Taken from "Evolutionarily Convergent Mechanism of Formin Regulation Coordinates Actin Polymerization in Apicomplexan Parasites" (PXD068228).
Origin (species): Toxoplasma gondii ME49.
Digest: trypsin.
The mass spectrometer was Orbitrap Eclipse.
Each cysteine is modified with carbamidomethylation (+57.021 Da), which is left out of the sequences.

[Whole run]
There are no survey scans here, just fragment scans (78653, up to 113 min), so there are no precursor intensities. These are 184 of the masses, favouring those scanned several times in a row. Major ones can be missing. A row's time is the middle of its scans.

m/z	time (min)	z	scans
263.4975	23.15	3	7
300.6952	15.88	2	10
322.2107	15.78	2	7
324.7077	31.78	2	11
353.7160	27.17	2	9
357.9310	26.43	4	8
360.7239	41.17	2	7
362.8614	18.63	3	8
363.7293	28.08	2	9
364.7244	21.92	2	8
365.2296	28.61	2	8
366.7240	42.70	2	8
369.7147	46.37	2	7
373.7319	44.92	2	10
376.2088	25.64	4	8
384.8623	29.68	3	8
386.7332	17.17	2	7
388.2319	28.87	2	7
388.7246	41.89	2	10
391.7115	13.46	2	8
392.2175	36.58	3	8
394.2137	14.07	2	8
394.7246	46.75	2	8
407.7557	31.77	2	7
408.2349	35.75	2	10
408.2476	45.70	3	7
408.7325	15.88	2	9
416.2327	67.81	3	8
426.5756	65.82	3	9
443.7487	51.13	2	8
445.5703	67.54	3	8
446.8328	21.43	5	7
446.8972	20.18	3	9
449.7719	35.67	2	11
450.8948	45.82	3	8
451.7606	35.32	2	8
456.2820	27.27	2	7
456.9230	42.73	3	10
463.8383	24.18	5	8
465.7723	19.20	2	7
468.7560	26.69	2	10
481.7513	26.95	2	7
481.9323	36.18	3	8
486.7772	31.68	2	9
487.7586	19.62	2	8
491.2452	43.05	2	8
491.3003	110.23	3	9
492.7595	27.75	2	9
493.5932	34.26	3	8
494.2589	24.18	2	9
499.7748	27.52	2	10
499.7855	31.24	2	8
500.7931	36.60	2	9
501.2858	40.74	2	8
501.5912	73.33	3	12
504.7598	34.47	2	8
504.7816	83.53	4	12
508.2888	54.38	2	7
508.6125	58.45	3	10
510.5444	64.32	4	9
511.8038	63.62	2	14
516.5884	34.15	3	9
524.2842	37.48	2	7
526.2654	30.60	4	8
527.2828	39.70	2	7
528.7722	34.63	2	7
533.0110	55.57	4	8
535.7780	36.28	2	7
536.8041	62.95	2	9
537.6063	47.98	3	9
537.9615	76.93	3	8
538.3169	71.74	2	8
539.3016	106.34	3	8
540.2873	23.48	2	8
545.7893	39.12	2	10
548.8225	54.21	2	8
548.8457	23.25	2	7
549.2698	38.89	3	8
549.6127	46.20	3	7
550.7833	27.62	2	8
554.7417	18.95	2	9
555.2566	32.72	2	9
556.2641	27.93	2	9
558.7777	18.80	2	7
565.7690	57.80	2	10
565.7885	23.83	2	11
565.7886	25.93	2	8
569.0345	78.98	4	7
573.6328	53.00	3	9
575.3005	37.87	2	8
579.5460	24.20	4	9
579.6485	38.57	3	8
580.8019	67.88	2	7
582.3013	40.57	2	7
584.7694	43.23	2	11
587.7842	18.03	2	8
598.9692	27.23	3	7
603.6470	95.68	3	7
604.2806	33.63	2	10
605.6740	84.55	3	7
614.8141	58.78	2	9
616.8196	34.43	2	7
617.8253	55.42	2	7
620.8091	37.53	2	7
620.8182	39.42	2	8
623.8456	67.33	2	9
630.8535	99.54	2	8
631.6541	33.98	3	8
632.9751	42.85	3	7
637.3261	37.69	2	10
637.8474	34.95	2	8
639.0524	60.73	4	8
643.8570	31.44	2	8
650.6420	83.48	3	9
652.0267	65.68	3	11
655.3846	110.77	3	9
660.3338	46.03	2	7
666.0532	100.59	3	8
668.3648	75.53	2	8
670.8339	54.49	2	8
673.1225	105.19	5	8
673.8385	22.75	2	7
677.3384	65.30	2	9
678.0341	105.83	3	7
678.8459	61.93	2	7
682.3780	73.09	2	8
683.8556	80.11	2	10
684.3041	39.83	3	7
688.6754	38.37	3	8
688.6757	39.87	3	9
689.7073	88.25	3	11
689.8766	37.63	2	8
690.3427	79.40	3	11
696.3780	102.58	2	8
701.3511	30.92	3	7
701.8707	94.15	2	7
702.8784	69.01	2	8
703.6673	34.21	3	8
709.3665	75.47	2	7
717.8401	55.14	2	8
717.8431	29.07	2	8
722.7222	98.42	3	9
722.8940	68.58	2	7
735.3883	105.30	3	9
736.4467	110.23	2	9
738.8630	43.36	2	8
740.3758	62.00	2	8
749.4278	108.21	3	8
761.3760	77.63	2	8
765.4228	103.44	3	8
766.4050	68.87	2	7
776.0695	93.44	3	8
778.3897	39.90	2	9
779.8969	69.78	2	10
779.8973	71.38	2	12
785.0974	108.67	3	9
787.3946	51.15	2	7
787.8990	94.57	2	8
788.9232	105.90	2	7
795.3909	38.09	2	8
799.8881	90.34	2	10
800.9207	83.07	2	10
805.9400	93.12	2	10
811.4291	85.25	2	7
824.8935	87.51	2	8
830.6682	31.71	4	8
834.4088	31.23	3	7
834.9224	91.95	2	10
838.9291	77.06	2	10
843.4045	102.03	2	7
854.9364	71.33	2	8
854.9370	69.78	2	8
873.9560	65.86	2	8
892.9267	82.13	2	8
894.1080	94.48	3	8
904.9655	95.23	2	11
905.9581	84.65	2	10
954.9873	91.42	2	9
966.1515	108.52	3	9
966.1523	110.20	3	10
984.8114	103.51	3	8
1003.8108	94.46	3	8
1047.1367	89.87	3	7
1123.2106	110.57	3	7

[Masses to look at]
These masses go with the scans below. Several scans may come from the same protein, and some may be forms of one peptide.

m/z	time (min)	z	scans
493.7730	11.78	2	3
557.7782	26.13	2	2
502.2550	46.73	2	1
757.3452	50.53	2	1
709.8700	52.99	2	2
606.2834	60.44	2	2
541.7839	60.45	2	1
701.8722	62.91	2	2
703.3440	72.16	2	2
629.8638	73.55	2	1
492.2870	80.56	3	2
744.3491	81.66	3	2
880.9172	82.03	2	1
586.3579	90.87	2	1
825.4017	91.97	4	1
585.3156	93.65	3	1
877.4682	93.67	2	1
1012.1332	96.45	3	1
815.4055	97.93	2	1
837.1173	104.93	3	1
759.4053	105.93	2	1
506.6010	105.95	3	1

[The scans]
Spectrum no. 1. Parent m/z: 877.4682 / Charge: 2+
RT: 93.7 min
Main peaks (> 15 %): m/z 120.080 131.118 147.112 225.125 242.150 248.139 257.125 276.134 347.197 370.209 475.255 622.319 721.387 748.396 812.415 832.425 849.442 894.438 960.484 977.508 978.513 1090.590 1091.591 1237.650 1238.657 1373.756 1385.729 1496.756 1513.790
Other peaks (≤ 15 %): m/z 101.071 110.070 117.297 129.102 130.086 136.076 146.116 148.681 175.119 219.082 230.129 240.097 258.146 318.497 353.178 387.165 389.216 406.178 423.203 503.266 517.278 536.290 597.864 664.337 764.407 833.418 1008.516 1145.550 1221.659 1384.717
What it could be:
#1 LQQFFIQQVFQAEK: 99%
Assigned peaks: 147.112 -> y1, 347.197 -> y3, 475.255 -> y4, 622.319 -> y5, 721.387 -> y6, 849.442 -> y7, 977.508 -> y8, 1090.590 -> y9, 1237.650 -> y10, 1384.717 -> y11, 242.150 -> b2, 370.209 -> b3, 517.278 -> b4, 664.337 -> b5, 129.102 -> y1-H2O, 130.086 -> y1-NH3, 258.146 -> y2-H2O, 832.425 -> y7-NH3, 960.484 -> y8-NH3, 748.396 -> y12-NH3++, 812.415 -> y13-NH3++, 225.125 -> b2-NH3, 353.178 -> b3-NH3, 248.139 -> internal-QF-CO, 257.125 -> internal-QQ, 276.134 -> internal-QF, 389.216 -> internal-FIQ, 423.203 -> internal-QFF, 536.290 -> internal-QFFI, 101.071 -> Q immonium, 120.080 -> F immonium, 978.513 -> y8 iso1, 1091.591 -> y9 iso1

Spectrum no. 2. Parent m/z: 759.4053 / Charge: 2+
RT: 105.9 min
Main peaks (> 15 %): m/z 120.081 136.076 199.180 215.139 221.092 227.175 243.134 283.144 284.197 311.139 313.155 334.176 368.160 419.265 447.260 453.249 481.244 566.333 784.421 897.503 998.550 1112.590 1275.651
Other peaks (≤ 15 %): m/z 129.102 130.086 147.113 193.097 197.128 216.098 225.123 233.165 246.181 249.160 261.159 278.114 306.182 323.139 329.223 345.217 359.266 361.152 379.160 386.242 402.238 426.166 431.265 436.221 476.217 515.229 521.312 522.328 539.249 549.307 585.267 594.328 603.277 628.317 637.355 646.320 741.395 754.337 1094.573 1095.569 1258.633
What it could be:
#1 ELYNTLFDYIVK: 90%
Assigned peaks: 147.113 -> y1, 246.181 -> y2, 359.266 -> y3, 522.328 -> y4, 637.355 -> y5, 784.421 -> y6, 897.503 -> y7, 998.550 -> y8, 1112.590 -> y9, 1275.651 -> y10, 243.134 -> b2, 129.102 -> y1-H2O, 130.086 -> y1-NH3, 1094.573 -> y9-H2O, 1095.569 -> y9-NH3, 1258.633 -> y10-NH3, 225.123 -> b2-H2O, 603.277 -> b5-H2O, 215.139 -> a2, 361.152 -> internal-YNT-H2O, 379.160 -> internal-YNT, 426.166 -> internal-FDY, 539.249 -> internal-LFDY, 120.081 -> F immonium, 136.076 -> Y immonium

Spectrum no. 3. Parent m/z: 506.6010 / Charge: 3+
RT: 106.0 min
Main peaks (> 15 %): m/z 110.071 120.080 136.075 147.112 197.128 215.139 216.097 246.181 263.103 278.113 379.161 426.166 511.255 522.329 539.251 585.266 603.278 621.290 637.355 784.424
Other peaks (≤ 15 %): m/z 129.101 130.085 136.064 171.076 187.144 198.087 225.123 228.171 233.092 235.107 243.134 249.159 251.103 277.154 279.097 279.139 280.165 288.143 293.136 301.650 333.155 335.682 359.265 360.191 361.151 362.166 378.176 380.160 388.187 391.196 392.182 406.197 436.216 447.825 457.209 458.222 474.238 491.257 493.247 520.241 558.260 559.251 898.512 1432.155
Same neutral mass as scan 2, in a different charge state and at about the same time. Shared peaks include scan 2's b2, y1, y2, y3, y4, y5 and y6.
What it could be:
#1 ELYNTLFDYIVK: 99%
Assigned peaks: 147.112 -> y1, 246.181 -> y2, 359.265 -> y3, 522.329 -> y4, 637.355 -> y5, 784.424 -> y6, 243.134 -> b2, 406.197 -> b3, 520.241 -> b4, 621.290 -> b5, 129.101 -> y1-H2O, 130.085 -> y1-NH3, 228.171 -> y2-H2O, 225.123 -> b2-H2O, 388.187 -> b3-H2O, 603.278 -> b5-H2O, 215.139 -> a2, 198.087 -> internal-NT-H2O, 216.097 -> internal-NT, 235.107 -> internal-FD-CO, 249.159 -> internal-LY-CO, 251.103 -> internal-DY-CO, 263.103 -> internal-FD, 277.154 -> internal-LY, 278.113 -> internal-YN, 279.097 -> internal-DY, 361.151 -> internal-YNT-H2O, 379.161 -> internal-YNT, 391.196 -> internal-LYN, 392.182 -> internal-DYI, 426.166 -> internal-FDY, 539.251 -> internal-LFDY, 120.080 -> F immonium, 136.075 -> Y immonium

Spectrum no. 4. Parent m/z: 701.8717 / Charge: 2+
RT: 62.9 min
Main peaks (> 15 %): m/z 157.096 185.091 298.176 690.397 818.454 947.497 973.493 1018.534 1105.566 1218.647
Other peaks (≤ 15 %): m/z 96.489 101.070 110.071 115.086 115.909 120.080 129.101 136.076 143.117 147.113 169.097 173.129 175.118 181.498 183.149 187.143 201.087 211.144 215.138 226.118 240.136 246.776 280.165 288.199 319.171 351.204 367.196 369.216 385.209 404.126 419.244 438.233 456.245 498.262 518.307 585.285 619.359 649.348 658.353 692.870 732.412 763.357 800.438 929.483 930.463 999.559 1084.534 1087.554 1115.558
What it could be:
#1 SPLSAEQATVMIR: 99%
Assigned peaks: 175.118 -> y1, 288.199 -> y2, 419.244 -> y3, 518.307 -> y4, 619.359 -> y5, 690.397 -> y6, 818.454 -> y7, 947.497 -> y8, 1018.534 -> y9, 1105.566 -> y10, 1218.647 -> y11, 658.353 -> y12++, 185.091 -> b2, 298.176 -> b3, 385.209 -> b4, 456.245 -> b5, 585.285 -> b6, 800.438 -> y7-H2O, 929.483 -> y8-H2O, 930.463 -> y8-NH3, 1087.554 -> y10-H2O, 649.348 -> y12-H2O++, 280.165 -> b3-H2O, 367.196 -> b4-H2O, 438.233 -> b5-H2O, 157.096 -> a2, 692.870 -> parent-H2O++, 183.149 -> internal-PL-CO, 201.087 -> internal-AE, 211.144 -> internal-PL, 369.216 -> internal-PLSA, 101.070 -> Q immonium

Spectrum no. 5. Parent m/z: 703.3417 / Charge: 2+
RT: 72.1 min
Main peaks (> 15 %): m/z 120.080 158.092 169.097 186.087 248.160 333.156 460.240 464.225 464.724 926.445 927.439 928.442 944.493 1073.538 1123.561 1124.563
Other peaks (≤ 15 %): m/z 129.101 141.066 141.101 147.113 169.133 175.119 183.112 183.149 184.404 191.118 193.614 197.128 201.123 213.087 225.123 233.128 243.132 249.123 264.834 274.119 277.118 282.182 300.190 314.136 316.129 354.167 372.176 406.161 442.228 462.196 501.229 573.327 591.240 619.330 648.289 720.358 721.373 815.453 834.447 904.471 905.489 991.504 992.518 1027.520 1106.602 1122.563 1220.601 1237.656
What it could be:
#1 NAFEEIEIPDTK: 90%
Assigned peaks: 147.113 -> y1, 248.160 -> y2, 460.240 -> y4, 573.327 -> y5, 815.453 -> y7, 944.493 -> y8, 1073.538 -> y9, 1220.601 -> y10, 186.087 -> b2, 333.156 -> b3, 462.196 -> b4, 591.240 -> b5, 129.101 -> y1-H2O, 442.228 -> y4-H2O, 316.129 -> b3-NH3, 928.442 -> b8-H2O, 158.092 -> a2, 314.136 -> internal-PDT, 354.167 -> internal-EEI-H2O, 372.176 -> internal-EEI, 406.161 -> internal-FEE, 120.080 -> F immonium

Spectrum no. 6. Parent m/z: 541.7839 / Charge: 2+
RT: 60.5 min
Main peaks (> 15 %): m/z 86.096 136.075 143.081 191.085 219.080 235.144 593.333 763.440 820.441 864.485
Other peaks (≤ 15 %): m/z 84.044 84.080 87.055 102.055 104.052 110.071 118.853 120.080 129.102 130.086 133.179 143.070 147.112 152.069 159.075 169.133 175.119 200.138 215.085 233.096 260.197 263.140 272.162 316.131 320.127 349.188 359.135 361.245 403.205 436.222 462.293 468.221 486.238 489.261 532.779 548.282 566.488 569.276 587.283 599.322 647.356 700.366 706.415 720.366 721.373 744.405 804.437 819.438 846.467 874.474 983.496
What it could be:
#1 SMTGLMTTLK: 99%
Assigned peaks: 147.112 -> y1, 260.197 -> y2, 361.245 -> y3, 462.293 -> y4, 593.333 -> y5, 706.415 -> y6, 763.440 -> y7, 864.485 -> y8, 219.080 -> b2, 320.127 -> b3, 129.102 -> y1-H2O, 130.086 -> y1-NH3, 846.467 -> y8-H2O, 489.261 -> y9-H2O++, 359.135 -> b4-H2O, 191.085 -> a2, 532.779 -> parent-H2O++, 159.075 -> internal-TG, 215.085 -> internal-MT-H2O, 233.096 -> internal-MT, 272.162 -> internal-TGL, 84.080 -> K-NH3 immonium, 86.096 -> L/I immonium, 104.052 -> M immonium

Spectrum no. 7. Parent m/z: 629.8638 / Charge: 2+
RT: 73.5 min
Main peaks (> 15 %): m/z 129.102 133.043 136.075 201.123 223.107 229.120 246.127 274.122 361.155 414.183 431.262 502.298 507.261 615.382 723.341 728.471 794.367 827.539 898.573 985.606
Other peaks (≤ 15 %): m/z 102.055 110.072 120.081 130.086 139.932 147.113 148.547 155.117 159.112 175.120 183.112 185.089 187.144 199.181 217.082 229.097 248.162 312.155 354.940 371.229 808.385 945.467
What it could be:
#1 CLSAVILAGNIK: 99%
Assigned peaks: 147.113 -> y1, 431.262 -> y4, 502.298 -> y5, 615.382 -> y6, 728.471 -> y7, 827.539 -> y8, 898.573 -> y9, 985.606 -> y10, 274.122 -> b2, 361.155 -> b3, 129.102 -> y1-H2O, 130.086 -> y1-NH3, 414.183 -> b4-H2O, 133.043 -> a1, 246.127 -> a2, 183.112 -> internal-LS-H2O, 201.123 -> internal-LS, 371.229 -> internal-LSAV

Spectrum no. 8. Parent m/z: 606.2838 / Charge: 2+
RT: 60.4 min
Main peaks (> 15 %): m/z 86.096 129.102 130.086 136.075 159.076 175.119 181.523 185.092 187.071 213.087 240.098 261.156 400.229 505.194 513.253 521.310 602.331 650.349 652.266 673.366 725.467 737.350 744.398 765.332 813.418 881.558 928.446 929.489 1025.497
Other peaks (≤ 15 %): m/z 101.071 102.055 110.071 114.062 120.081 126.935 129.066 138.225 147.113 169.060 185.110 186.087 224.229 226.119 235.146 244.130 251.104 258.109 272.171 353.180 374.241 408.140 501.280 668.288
What it could be:
#1 DAPDYEFLNK: 99%
Assigned peaks: 147.113 -> y1, 261.156 -> y2, 374.241 -> y3, 521.310 -> y4, 650.349 -> y5, 813.418 -> y6, 928.446 -> y7, 1025.497 -> y8, 513.253 -> y8++, 187.071 -> b2, 129.102 -> y1-H2O, 130.086 -> y1-NH3, 244.130 -> y2-NH3, 169.060 -> b2-H2O, 159.076 -> a2, 185.092 -> internal-PD-CO, 213.087 -> internal-PD, 408.140 -> internal-DYE, 505.194 -> internal-PDYE, 652.266 -> internal-PDYEF, 86.096 -> L/I immonium, 102.055 -> E immonium, 120.081 -> F immonium, 136.075 -> Y immonium
Probably co-isolated: EQMGQSLLGQAATTPAGR, 3+, precursor 605.98. Ions: 175.119 -> y1, 258.109 -> b2, 400.229 -> y4, 501.280 -> y5, 602.331 -> y6, 673.366 -> y7, 744.398 -> y8, 929.489 -> y10

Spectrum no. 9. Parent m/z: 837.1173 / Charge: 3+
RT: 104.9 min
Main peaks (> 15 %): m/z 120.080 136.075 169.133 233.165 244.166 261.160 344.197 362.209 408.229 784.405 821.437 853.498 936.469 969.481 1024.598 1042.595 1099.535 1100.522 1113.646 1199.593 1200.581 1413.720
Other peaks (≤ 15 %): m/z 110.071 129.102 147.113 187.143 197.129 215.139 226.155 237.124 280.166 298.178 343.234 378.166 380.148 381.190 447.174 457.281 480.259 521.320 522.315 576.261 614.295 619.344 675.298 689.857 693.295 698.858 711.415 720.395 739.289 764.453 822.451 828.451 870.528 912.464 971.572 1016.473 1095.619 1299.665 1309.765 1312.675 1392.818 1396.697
What it could be:
#1 FLFLIVHTAAPVTYDTTEFVPK: 99%
Assigned peaks: 147.113 -> y1, 244.166 -> y2, 343.234 -> y3, 619.344 -> y5, 720.395 -> y6, 821.437 -> y7, 936.469 -> y8, 1099.535 -> y9, 1200.581 -> y10, 1299.665 -> y11, 1396.697 -> y12, 698.858 -> y12++, 261.160 -> b2, 408.229 -> b3, 521.320 -> b4, 870.528 -> b7, 971.572 -> b8, 1042.595 -> b9, 1113.646 -> b10, 1309.765 -> b12, 129.102 -> y1-H2O, 226.155 -> y2-H2O, 689.857 -> y12-H2O++, 1024.598 -> b9-H2O, 1392.818 -> b13-H2O, 233.165 -> a2, 169.133 -> internal-PV-CO, 197.129 -> internal-PV, 280.166 -> internal-PVT-H2O, 298.178 -> internal-PVT, 344.197 -> internal-FVP, 378.166 -> internal-TEF, 380.148 -> internal-TYD, 381.190 -> internal-HTAA, 447.174 -> internal-DTTE, 110.071 -> H immonium, 120.080 -> F immonium, 136.075 -> Y immonium
Probably co-isolated: LFTIVMGQGLEYFR, 2+, precursor 837.44. Ions: 362.209 -> b3, 614.295 -> y4, 784.405 -> y6, 912.464 -> y7, 969.481 -> y8, 1100.522 -> y9, 1199.593 -> y10, 1312.675 -> y11, 1413.720 -> y12

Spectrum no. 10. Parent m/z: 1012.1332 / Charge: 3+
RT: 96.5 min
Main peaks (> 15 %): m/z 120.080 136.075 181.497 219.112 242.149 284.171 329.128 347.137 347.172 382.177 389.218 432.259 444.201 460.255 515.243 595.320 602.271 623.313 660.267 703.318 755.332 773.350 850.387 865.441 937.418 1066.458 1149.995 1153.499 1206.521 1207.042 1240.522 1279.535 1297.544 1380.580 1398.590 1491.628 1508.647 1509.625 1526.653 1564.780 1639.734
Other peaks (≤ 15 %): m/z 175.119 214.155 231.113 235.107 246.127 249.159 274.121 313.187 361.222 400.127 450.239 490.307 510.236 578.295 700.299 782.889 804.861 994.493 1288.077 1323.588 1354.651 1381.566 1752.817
What it could be:
#1 AGIFAYLEEQCLIQTGSSESFTSACHK: 99%
Assigned peaks: 284.171 -> y2, 444.201 -> y3, 515.243 -> y4, 602.271 -> y5, 703.318 -> y6, 850.387 -> y7, 937.418 -> y8, 1066.458 -> y9, 1153.499 -> y10, 1240.522 -> y11, 1297.544 -> y12, 1398.590 -> y13, 1526.653 -> y14, 1639.734 -> y15, 1752.817 -> y16, 1149.995 -> y20++, 1288.077 -> y22++, 1323.588 -> y23++, 242.149 -> b3, 389.218 -> b4, 460.255 -> b5, 623.313 -> b6, 865.441 -> b8, 994.493 -> b9, 1279.535 -> y12-H2O, 1380.580 -> y13-H2O, 1381.566 -> y13-NH3, 1508.647 -> y14-H2O, 1509.625 -> y14-NH3, 214.155 -> a3, 361.222 -> a4, 432.259 -> a5, 595.320 -> a6, 219.112 -> internal-FA, 235.107 -> internal-AY, 246.127 -> internal-CL-CO, 274.121 -> internal-CL, 382.177 -> internal-FAY, 120.080 -> F immonium, 136.075 -> Y immonium

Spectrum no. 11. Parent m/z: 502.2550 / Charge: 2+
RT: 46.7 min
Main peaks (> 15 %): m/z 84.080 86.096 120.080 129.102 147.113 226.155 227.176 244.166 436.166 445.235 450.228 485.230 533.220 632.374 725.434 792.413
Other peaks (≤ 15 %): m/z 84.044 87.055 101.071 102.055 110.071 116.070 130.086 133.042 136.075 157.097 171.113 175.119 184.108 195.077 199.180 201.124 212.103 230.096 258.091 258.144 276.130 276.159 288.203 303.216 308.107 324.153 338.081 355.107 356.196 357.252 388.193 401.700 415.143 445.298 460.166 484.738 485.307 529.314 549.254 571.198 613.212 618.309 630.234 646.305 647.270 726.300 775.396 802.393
What it could be:
#1 NPCFQIPK: 99%
Assigned peaks: 147.113 -> y1, 244.166 -> y2, 357.252 -> y3, 485.307 -> y4, 632.374 -> y5, 792.413 -> y6, 445.235 -> y7++, 212.103 -> b2, 647.270 -> b5, 129.102 -> y1-H2O, 130.086 -> y1-NH3, 226.155 -> y2-H2O, 775.396 -> y6-NH3, 388.193 -> y6-NH3++, 195.077 -> b2-NH3, 355.107 -> b3-NH3, 630.234 -> b5-NH3, 87.055 -> a1, 184.108 -> a2, 230.096 -> internal-PC-CO, 258.091 -> internal-PC, 308.107 -> internal-CF, 436.166 -> internal-CFQ, 533.220 -> internal-PCFQ, 646.305 -> internal-PCFQI, 84.044 -> Q-NH3 immonium, 84.080 -> K-NH3 immonium, 86.096 -> L/I immonium, 101.071 -> Q immonium, 120.080 -> F immonium, 133.042 -> C(cam) immonium

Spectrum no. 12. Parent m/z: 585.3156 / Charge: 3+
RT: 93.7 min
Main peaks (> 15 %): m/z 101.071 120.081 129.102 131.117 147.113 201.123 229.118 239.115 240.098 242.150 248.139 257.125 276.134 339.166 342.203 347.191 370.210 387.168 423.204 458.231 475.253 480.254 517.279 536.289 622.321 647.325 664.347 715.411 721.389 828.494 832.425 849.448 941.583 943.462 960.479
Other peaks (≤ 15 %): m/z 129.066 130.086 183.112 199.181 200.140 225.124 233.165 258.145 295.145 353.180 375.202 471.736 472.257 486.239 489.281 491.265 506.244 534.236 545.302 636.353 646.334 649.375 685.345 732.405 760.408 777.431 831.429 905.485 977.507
Same neutral mass as scan 1, at another charge and at about the same time. The peaks in common include that scan's b5, y1, y3, y4, y5, y6, y7 and y8.
What it could be:
#1 LQQFFIQQVFQAEK: 99%
Assigned peaks: 147.113 -> y1, 347.191 -> y3, 475.253 -> y4, 622.321 -> y5, 721.389 -> y6, 849.448 -> y7, 977.507 -> y8, 242.150 -> b2, 370.210 -> b3, 517.279 -> b4, 664.347 -> b5, 777.431 -> b6, 905.485 -> b7, 129.102 -> y1-H2O, 130.086 -> y1-NH3, 258.145 -> y2-H2O, 831.429 -> y7-H2O, 832.425 -> y7-NH3, 960.479 -> y8-NH3, 480.254 -> y8-H2O++, 225.124 -> b2-NH3, 353.180 -> b3-NH3, 646.334 -> b5-H2O, 647.325 -> b5-NH3, 760.408 -> b6-NH3, 489.281 -> a4, 636.353 -> a5, 248.139 -> internal-QF-CO, 257.125 -> internal-QQ, 276.134 -> internal-QF, 295.145 -> internal-FF, 375.202 -> internal-QVF, 423.204 -> internal-QFF, 536.289 -> internal-QFFI, 101.071 -> Q immonium, 120.081 -> F immonium

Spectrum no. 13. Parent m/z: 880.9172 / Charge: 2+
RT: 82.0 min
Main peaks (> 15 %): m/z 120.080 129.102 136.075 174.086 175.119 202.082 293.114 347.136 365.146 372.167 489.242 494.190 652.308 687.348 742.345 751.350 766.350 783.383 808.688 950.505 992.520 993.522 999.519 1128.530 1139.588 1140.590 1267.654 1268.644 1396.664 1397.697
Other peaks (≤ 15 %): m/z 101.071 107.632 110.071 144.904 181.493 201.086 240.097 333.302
What it could be:
#1 NSYEQFLINYANER: 99%
Assigned peaks: 175.119 -> y1, 489.242 -> y4, 652.308 -> y5, 766.350 -> y6, 992.520 -> y8, 1139.588 -> y9, 1267.654 -> y10, 202.082 -> b2, 365.146 -> b3, 494.190 -> b4, 347.136 -> b3-H2O, 174.086 -> a2, 293.114 -> internal-YE, 101.071 -> Q immonium, 120.080 -> F immonium, 136.075 -> Y immonium, 993.522 -> y8 iso1

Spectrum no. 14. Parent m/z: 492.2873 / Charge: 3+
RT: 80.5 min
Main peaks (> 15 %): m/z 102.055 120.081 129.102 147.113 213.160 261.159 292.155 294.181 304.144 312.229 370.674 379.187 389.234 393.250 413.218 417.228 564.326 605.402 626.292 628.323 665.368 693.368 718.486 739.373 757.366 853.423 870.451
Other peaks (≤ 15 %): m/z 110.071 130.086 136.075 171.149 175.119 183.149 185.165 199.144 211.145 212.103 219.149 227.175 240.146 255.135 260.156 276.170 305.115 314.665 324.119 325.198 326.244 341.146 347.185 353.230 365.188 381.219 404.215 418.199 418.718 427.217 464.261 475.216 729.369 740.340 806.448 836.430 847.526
What it could be:
#1 M(+15.99)RLPNELLVVFK: 99%
Assigned peaks: 147.113 -> y1, 294.181 -> y2, 393.250 -> y3, 605.402 -> y5, 718.486 -> y6, 847.526 -> y7, 304.144 -> b2, 417.228 -> b3, 628.323 -> b5, 314.665 -> b5++, 757.366 -> b6, 379.187 -> b6++, 870.451 -> b7, 129.102 -> y1-H2O, 130.086 -> y1-NH3, 276.170 -> y2-H2O, 240.146 -> b2-CH4SO, 353.230 -> b3-CH4SO, 564.326 -> b5-CH4SO, 693.368 -> b6-CH4SO, 740.340 -> b6-NH3, 370.674 -> b6-NH3++, 806.448 -> b7-CH4SO, 853.423 -> b7-NH3, 427.217 -> b7-NH3++, 389.234 -> a3, 729.369 -> a6, 171.149 -> internal-VV-CO, 183.149 -> internal-LP-CO, 185.165 -> internal-LV-CO, 199.144 -> internal-VV, 211.145 -> internal-LP, 212.103 -> internal-PN, 213.160 -> internal-LV, 227.175 -> internal-LL, 312.229 -> internal-LVV, 326.244 -> internal-LLV, 341.146 -> internal-PNE, 102.055 -> E immonium, 120.081 -> F immonium

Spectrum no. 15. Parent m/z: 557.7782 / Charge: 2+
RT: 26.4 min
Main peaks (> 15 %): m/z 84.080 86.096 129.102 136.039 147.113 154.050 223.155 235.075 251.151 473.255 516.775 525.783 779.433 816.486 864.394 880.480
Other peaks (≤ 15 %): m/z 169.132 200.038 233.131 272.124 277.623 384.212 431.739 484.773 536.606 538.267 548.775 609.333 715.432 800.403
What it could be:
#1 SM(+15.99)TGLM(+15.99)TTLK: 90%
Assigned peaks: 147.113 -> y1, 609.333 -> y5, 779.433 -> y7, 880.480 -> y8, 235.075 -> b2, 129.102 -> y1-H2O, 715.432 -> y7-CH4SO, 816.486 -> y8-CH4SO, 431.739 -> y8-H2O++, 272.124 -> b3-CH4SO, 525.783 -> parent-CH4SO++, 548.775 -> parent-H2O++, 84.080 -> K-NH3 immonium, 86.096 -> L/I immonium

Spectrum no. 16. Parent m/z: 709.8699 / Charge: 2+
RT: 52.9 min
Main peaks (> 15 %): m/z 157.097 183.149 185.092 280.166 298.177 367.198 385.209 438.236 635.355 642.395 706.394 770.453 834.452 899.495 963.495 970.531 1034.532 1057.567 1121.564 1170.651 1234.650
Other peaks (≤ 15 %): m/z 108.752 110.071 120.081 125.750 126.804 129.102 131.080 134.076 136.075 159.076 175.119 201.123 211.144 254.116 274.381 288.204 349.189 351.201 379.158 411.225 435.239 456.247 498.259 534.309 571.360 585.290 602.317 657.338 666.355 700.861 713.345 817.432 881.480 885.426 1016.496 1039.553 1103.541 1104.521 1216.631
Compared with scan 4, the neutral mass is about 16.00 Da heavier. Recurring here: scan 4's b2, b3, b4, b5, b6, y1 and y2. Moved by the same mass: scan 4's y3 to 435.239, y4 to 534.309, y5 to 635.355, y6 to 706.394, y7 to 834.452.
What it could be:
#1 SPLSAEQATVM(+15.99)IR: 99%
Assigned peaks: 175.119 -> y1, 288.204 -> y2, 435.239 -> y3, 534.309 -> y4, 635.355 -> y5, 706.394 -> y6, 834.452 -> y7, 963.495 -> y8, 1034.532 -> y9, 1121.564 -> y10, 1234.650 -> y11, 666.355 -> y12++, 185.092 -> b2, 298.177 -> b3, 385.209 -> b4, 456.247 -> b5, 585.290 -> b6, 713.345 -> b7, 885.426 -> b9, 571.360 -> y5-CH4SO, 642.395 -> y6-CH4SO, 770.453 -> y7-CH4SO, 817.432 -> y7-NH3, 899.495 -> y8-CH4SO, 970.531 -> y9-CH4SO, 1057.567 -> y10-CH4SO, 1170.651 -> y11-CH4SO, 1216.631 -> y11-H2O, 280.166 -> b3-H2O, 367.198 -> b4-H2O, 438.236 -> b5-H2O, 157.097 -> a2, 700.861 -> parent-H2O++, 159.076 -> internal-SA, 183.149 -> internal-PL-CO, 201.123 -> internal-LS, 211.144 -> internal-PL, 498.259 -> internal-PLSAE

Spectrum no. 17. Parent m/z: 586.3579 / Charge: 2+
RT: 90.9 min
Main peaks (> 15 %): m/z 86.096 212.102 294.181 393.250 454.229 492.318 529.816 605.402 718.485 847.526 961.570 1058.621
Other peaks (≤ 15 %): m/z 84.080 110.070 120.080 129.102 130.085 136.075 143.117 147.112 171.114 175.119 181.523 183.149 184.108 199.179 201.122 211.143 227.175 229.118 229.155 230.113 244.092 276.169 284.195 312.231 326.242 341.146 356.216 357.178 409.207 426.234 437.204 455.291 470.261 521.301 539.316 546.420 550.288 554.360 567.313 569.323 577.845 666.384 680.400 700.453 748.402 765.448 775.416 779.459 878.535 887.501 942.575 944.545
Relative to scan 14, this peptide measures about 303.14 Da lighter. Shared peaks include that scan's y1, y2, y3, y5, y6 and y7. Moved by the same mass: scan 14's b6 to 454.229 (b4 here), b7 to 567.313 (b5 here).
What it could be:
#1 LPNELLVVFK: 99%
Assigned peaks: 147.112 -> y1, 294.181 -> y2, 393.250 -> y3, 492.318 -> y4, 605.402 -> y5, 718.485 -> y6, 847.526 -> y7, 961.570 -> y8, 1058.621 -> y9, 529.816 -> y9++, 211.143 -> b2, 454.229 -> b4, 567.313 -> b5, 680.400 -> b6, 779.459 -> b7, 878.535 -> b8, 129.102 -> y1-H2O, 130.085 -> y1-NH3, 276.169 -> y2-H2O, 944.545 -> y8-NH3, 521.301 -> y9-NH3++, 437.204 -> b4-NH3, 550.288 -> b5-NH3, 183.149 -> a2, 426.234 -> a4, 539.316 -> a5, 577.845 -> parent-NH3++, 184.108 -> internal-PN-CO, 199.179 -> internal-LL-CO, 212.102 -> internal-PN, 227.175 -> internal-LL, 244.092 -> internal-NE, 326.242 -> internal-LLV, 341.146 -> internal-PNE, 356.216 -> internal-ELL, 357.178 -> internal-NEL, 470.261 -> internal-NELL, 666.384 -> internal-PNELLV, 84.080 -> K-NH3 immonium, 86.096 -> L/I immonium, 120.080 -> F immonium

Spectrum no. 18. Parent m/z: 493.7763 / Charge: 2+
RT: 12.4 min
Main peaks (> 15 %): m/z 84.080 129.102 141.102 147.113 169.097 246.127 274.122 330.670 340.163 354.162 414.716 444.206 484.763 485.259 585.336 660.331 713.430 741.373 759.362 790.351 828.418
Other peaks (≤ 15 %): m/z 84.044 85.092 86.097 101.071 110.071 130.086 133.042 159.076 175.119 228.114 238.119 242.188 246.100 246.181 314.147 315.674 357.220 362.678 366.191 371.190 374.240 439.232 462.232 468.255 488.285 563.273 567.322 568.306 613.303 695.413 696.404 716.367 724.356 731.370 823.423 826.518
What it could be:
#1 CIKPNQVK: 99%
Assigned peaks: 147.113 -> y1, 246.181 -> y2, 374.240 -> y3, 488.285 -> y4, 585.336 -> y5, 713.430 -> y6, 357.220 -> y6++, 826.518 -> y7, 274.122 -> b2, 741.373 -> b6, 371.190 -> b6++, 129.102 -> y1-H2O, 130.086 -> y1-NH3, 568.306 -> y5-NH3, 696.404 -> y6-NH3, 362.678 -> b6-NH3++, 133.042 -> a1, 246.127 -> a2, 485.259 -> parent-NH3++, 242.188 -> internal-IK, 340.163 -> internal-PNQ, 439.232 -> internal-PNQV, 468.255 -> internal-KPNQ, 84.044 -> Q-NH3 immonium, 84.080 -> K-NH3 immonium, 86.097 -> L/I immonium, 101.071 -> Q immonium
Probably co-isolated: GTPAPTSAER, 2+, precursor 493.75. Ions: 159.076 -> b2, 175.119 -> y1, 462.232 -> y4, 660.331 -> y6, 731.370 -> y7, 828.418 -> y8

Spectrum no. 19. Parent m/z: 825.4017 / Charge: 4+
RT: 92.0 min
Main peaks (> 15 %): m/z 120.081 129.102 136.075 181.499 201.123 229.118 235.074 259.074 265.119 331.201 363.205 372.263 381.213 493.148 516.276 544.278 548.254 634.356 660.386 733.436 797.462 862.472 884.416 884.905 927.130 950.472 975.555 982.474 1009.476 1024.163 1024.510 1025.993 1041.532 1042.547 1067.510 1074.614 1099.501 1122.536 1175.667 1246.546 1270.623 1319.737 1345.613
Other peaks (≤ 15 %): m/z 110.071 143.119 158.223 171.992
What it could be:
#1 VEYEAEGIDHSMIVYSDNATVLEVFDKPK: 90%
Assigned peaks: 372.263 -> y3, 634.356 -> y5, 733.436 -> y6, 862.472 -> y7, 975.555 -> y8, 1074.614 -> y9, 1175.667 -> y10, 1024.163 -> y27+++, 229.118 -> b2, 129.102 -> y1-H2O, 201.123 -> a2, 110.071 -> H immonium, 120.081 -> F immonium, 136.075 -> Y immonium

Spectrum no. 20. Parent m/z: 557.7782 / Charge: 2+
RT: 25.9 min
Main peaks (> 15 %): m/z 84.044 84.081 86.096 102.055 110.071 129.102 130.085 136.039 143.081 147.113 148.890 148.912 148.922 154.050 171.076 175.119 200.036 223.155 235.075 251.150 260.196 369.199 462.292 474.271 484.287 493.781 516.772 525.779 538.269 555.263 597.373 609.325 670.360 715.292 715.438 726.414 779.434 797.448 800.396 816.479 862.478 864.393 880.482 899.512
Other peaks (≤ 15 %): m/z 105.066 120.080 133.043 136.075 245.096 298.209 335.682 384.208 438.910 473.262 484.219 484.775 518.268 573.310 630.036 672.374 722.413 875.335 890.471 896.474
Same precursor as scan 15. Shared peaks include that scan's b2, y1, y5, y7 and y8.
What it could be:
#1 SM(+15.99)TGLM(+15.99)TTLK: 99%
Assigned peaks: 147.113 -> y1, 260.196 -> y2, 462.292 -> y4, 609.325 -> y5, 722.413 -> y6, 779.434 -> y7, 880.482 -> y8, 235.075 -> b2, 129.102 -> y1-H2O, 130.085 -> y1-NH3, 715.438 -> y7-CH4SO, 816.479 -> y8-CH4SO, 862.478 -> y8-H2O, 171.076 -> b2-CH4SO, 525.779 -> parent-CH4SO++, 84.081 -> K-NH3 immonium, 86.096 -> L/I immonium

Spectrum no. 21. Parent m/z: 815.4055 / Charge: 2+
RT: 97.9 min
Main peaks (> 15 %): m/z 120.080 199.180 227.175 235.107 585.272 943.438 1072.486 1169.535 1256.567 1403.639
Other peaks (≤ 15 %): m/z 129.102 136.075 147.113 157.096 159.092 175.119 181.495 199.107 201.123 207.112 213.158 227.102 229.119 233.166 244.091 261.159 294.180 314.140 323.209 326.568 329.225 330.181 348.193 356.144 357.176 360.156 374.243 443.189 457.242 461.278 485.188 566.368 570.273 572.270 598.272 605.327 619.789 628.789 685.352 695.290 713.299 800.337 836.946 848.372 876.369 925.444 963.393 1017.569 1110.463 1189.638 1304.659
What it could be:
#1 LLFSPEEEIDYFK: 99%
Assigned peaks: 147.113 -> y1, 294.180 -> y2, 457.242 -> y3, 572.270 -> y4, 685.352 -> y5, 943.438 -> y7, 1072.486 -> y8, 1169.535 -> y9, 585.272 -> y9++, 1256.567 -> y10, 628.789 -> y10++, 1403.639 -> y11, 227.175 -> b2, 374.243 -> b3, 461.278 -> b4, 129.102 -> y1-H2O, 619.789 -> y10-H2O++, 199.180 -> a2, 199.107 -> internal-PE-CO, 201.123 -> internal-ID-CO, 207.112 -> internal-FS-CO, 227.102 -> internal-PE, 229.119 -> internal-ID, 233.166 -> internal-LF-CO, 235.107 -> internal-FS, 261.159 -> internal-LF, 330.181 -> internal-LFS-H2O, 348.193 -> internal-LFS, 356.144 -> internal-PEE, 485.188 -> internal-PEEE, 598.272 -> internal-PEEEI, 713.299 -> internal-PEEEID, 120.080 -> F immonium, 136.075 -> Y immonium

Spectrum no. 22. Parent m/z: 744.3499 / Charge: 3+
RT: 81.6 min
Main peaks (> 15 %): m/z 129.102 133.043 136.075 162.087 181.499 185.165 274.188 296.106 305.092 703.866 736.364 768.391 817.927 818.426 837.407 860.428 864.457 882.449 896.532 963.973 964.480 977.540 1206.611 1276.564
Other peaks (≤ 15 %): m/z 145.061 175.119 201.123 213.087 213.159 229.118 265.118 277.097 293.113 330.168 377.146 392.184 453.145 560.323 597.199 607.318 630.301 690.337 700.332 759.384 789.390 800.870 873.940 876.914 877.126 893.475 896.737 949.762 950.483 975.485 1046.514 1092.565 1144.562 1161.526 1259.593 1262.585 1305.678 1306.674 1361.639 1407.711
What it could be:
#1 SGCYEVETVNDLKEFADVR: 99%
Assigned peaks: 175.119 -> y1, 274.188 -> y2, 607.318 -> y5, 736.364 -> y6, 864.457 -> y7, 977.540 -> y8, 1092.565 -> y9, 1206.611 -> y10, 1305.678 -> y11, 703.866 -> y12++, 768.391 -> y13++, 817.927 -> y14++, 882.449 -> y15++, 963.973 -> y16++, 145.061 -> b2, 305.092 -> b3, 597.199 -> b5, 759.384 -> y13-H2O++, 873.940 -> y15-NH3++, 277.097 -> a3, 201.123 -> internal-TV, 229.118 -> internal-EV, 265.118 -> internal-YE-CO, 293.113 -> internal-YE, 330.168 -> internal-VET, 392.184 -> internal-YEV, 453.145 -> internal-CYE, 133.043 -> C(cam) immonium, 136.075 -> Y immonium, 818.426 -> y14++ iso1, 964.480 -> y16++ iso1, 1306.674 -> y11 iso1

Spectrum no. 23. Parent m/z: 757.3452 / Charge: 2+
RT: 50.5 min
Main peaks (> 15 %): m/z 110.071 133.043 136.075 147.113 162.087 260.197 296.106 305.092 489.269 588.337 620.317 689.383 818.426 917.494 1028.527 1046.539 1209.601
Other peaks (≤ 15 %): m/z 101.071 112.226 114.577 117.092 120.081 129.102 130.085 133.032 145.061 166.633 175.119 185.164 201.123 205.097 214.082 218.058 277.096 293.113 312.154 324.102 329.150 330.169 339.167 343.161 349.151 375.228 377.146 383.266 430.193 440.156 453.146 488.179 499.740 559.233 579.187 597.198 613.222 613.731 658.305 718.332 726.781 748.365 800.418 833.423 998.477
Compared with scan 22, the neutral mass is about 717.35 Da lighter. Shared peaks include that scan's b2, b3 and b5. Moved by the same mass: that scan's y10 to 489.269 (y4 here), y11 to 588.337 (y5 here).
What it could be:
#1 SGCYEVETVNDLK: 99%
Assigned peaks: 147.113 -> y1, 260.197 -> y2, 375.228 -> y3, 489.269 -> y4, 588.337 -> y5, 689.383 -> y6, 818.426 -> y7, 917.494 -> y8, 1046.539 -> y9, 1209.601 -> y10, 145.061 -> b2, 305.092 -> b3, 597.198 -> b5, 129.102 -> y1-H2O, 130.085 -> y1-NH3, 800.418 -> y7-H2O, 1028.527 -> y9-H2O, 579.187 -> b5-H2O, 277.096 -> a3, 201.123 -> internal-TV, 218.058 -> internal-GC, 293.113 -> internal-YE, 296.106 -> internal-CY-CO, 312.154 -> internal-VET-H2O, 324.102 -> internal-CY, 330.169 -> internal-VET, 343.161 -> internal-NDL, 430.193 -> internal-TVND, 453.146 -> internal-CYE, 133.043 -> C(cam) immonium, 136.075 -> Y immonium

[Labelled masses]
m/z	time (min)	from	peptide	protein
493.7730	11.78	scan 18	CIKPNQVK	Myosin H (A0A125YQD4)
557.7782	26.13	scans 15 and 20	SM(+15.99)TGLM(+15.99)TTLK	Myosin H (A0A125YQD4)
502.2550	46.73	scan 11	NPCFQIPK	Myosin H (A0A125YQD4)
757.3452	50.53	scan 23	SGCYEVETVNDLK	Myosin H (A0A125YQD4)
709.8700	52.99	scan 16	SPLSAEQATVM(+15.99)IR	Myosin H (A0A125YQD4)
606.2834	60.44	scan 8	DAPDYEFLNK	Myosin H (A0A125YQD4)
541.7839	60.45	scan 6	SMTGLMTTLK	Myosin H (A0A125YQD4)
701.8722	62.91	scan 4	SPLSAEQATVMIR	Myosin H (A0A125YQD4)
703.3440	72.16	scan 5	NAFEEIEIPDTK	Myosin H (A0A125YQD4)
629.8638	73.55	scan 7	CLSAVILAGNIK	Myosin H (A0A125YQD4)
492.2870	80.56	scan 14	M(+15.99)RLPNELLVVFK	Myosin H (A0A125YQD4)
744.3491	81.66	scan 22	SGCYEVETVNDLKEFADVR	Myosin H (A0A125YQD4)
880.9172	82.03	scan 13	NSYEQFLINYANER	Myosin H (A0A125YQD4)
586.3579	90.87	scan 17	LPNELLVVFK	Myosin H (A0A125YQD4)
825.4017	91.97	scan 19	VEYEAEGIDHSMIVYSDNATVLEVFDKPK	Myosin H (A0A125YQD4)
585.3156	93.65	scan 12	LQQFFIQQVFQAEK	Myosin H (A0A125YQD4)
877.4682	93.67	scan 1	LQQFFIQQVFQAEK	Myosin H (A0A125YQD4)
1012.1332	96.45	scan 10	AGIFAYLEEQCLIQTGSSESFTSACHK	Myosin H (A0A125YQD4)
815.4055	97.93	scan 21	LLFSPEEEIDYFK	Myosin H (A0A125YQD4)
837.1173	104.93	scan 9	FLFLIVHTAAPVTYDTTEFVPK	Myosin H (A0A125YQD4)
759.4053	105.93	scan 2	ELYNTLFDYIVK	Myosin H (A0A125YQD4)
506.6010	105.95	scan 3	ELYNTLFDYIVK	Myosin H (A0A125YQD4)

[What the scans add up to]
- Scans 1, 2, 3, 4, 5, 6, 7, 8, 9, 10, 11, 12, 13, 14, 15, 16, 17, 18, 19, 20, 21, 22 and 23: 18 peptides of Myosin H (TGME49_243250, A0A125YQD4). These scans cover residues 300-328, 333-357, 410-422, 427-438, 468-551, 555-562, 567-588, 591-602, 611-622, 636-645 and 654-661 of its 1513 residues.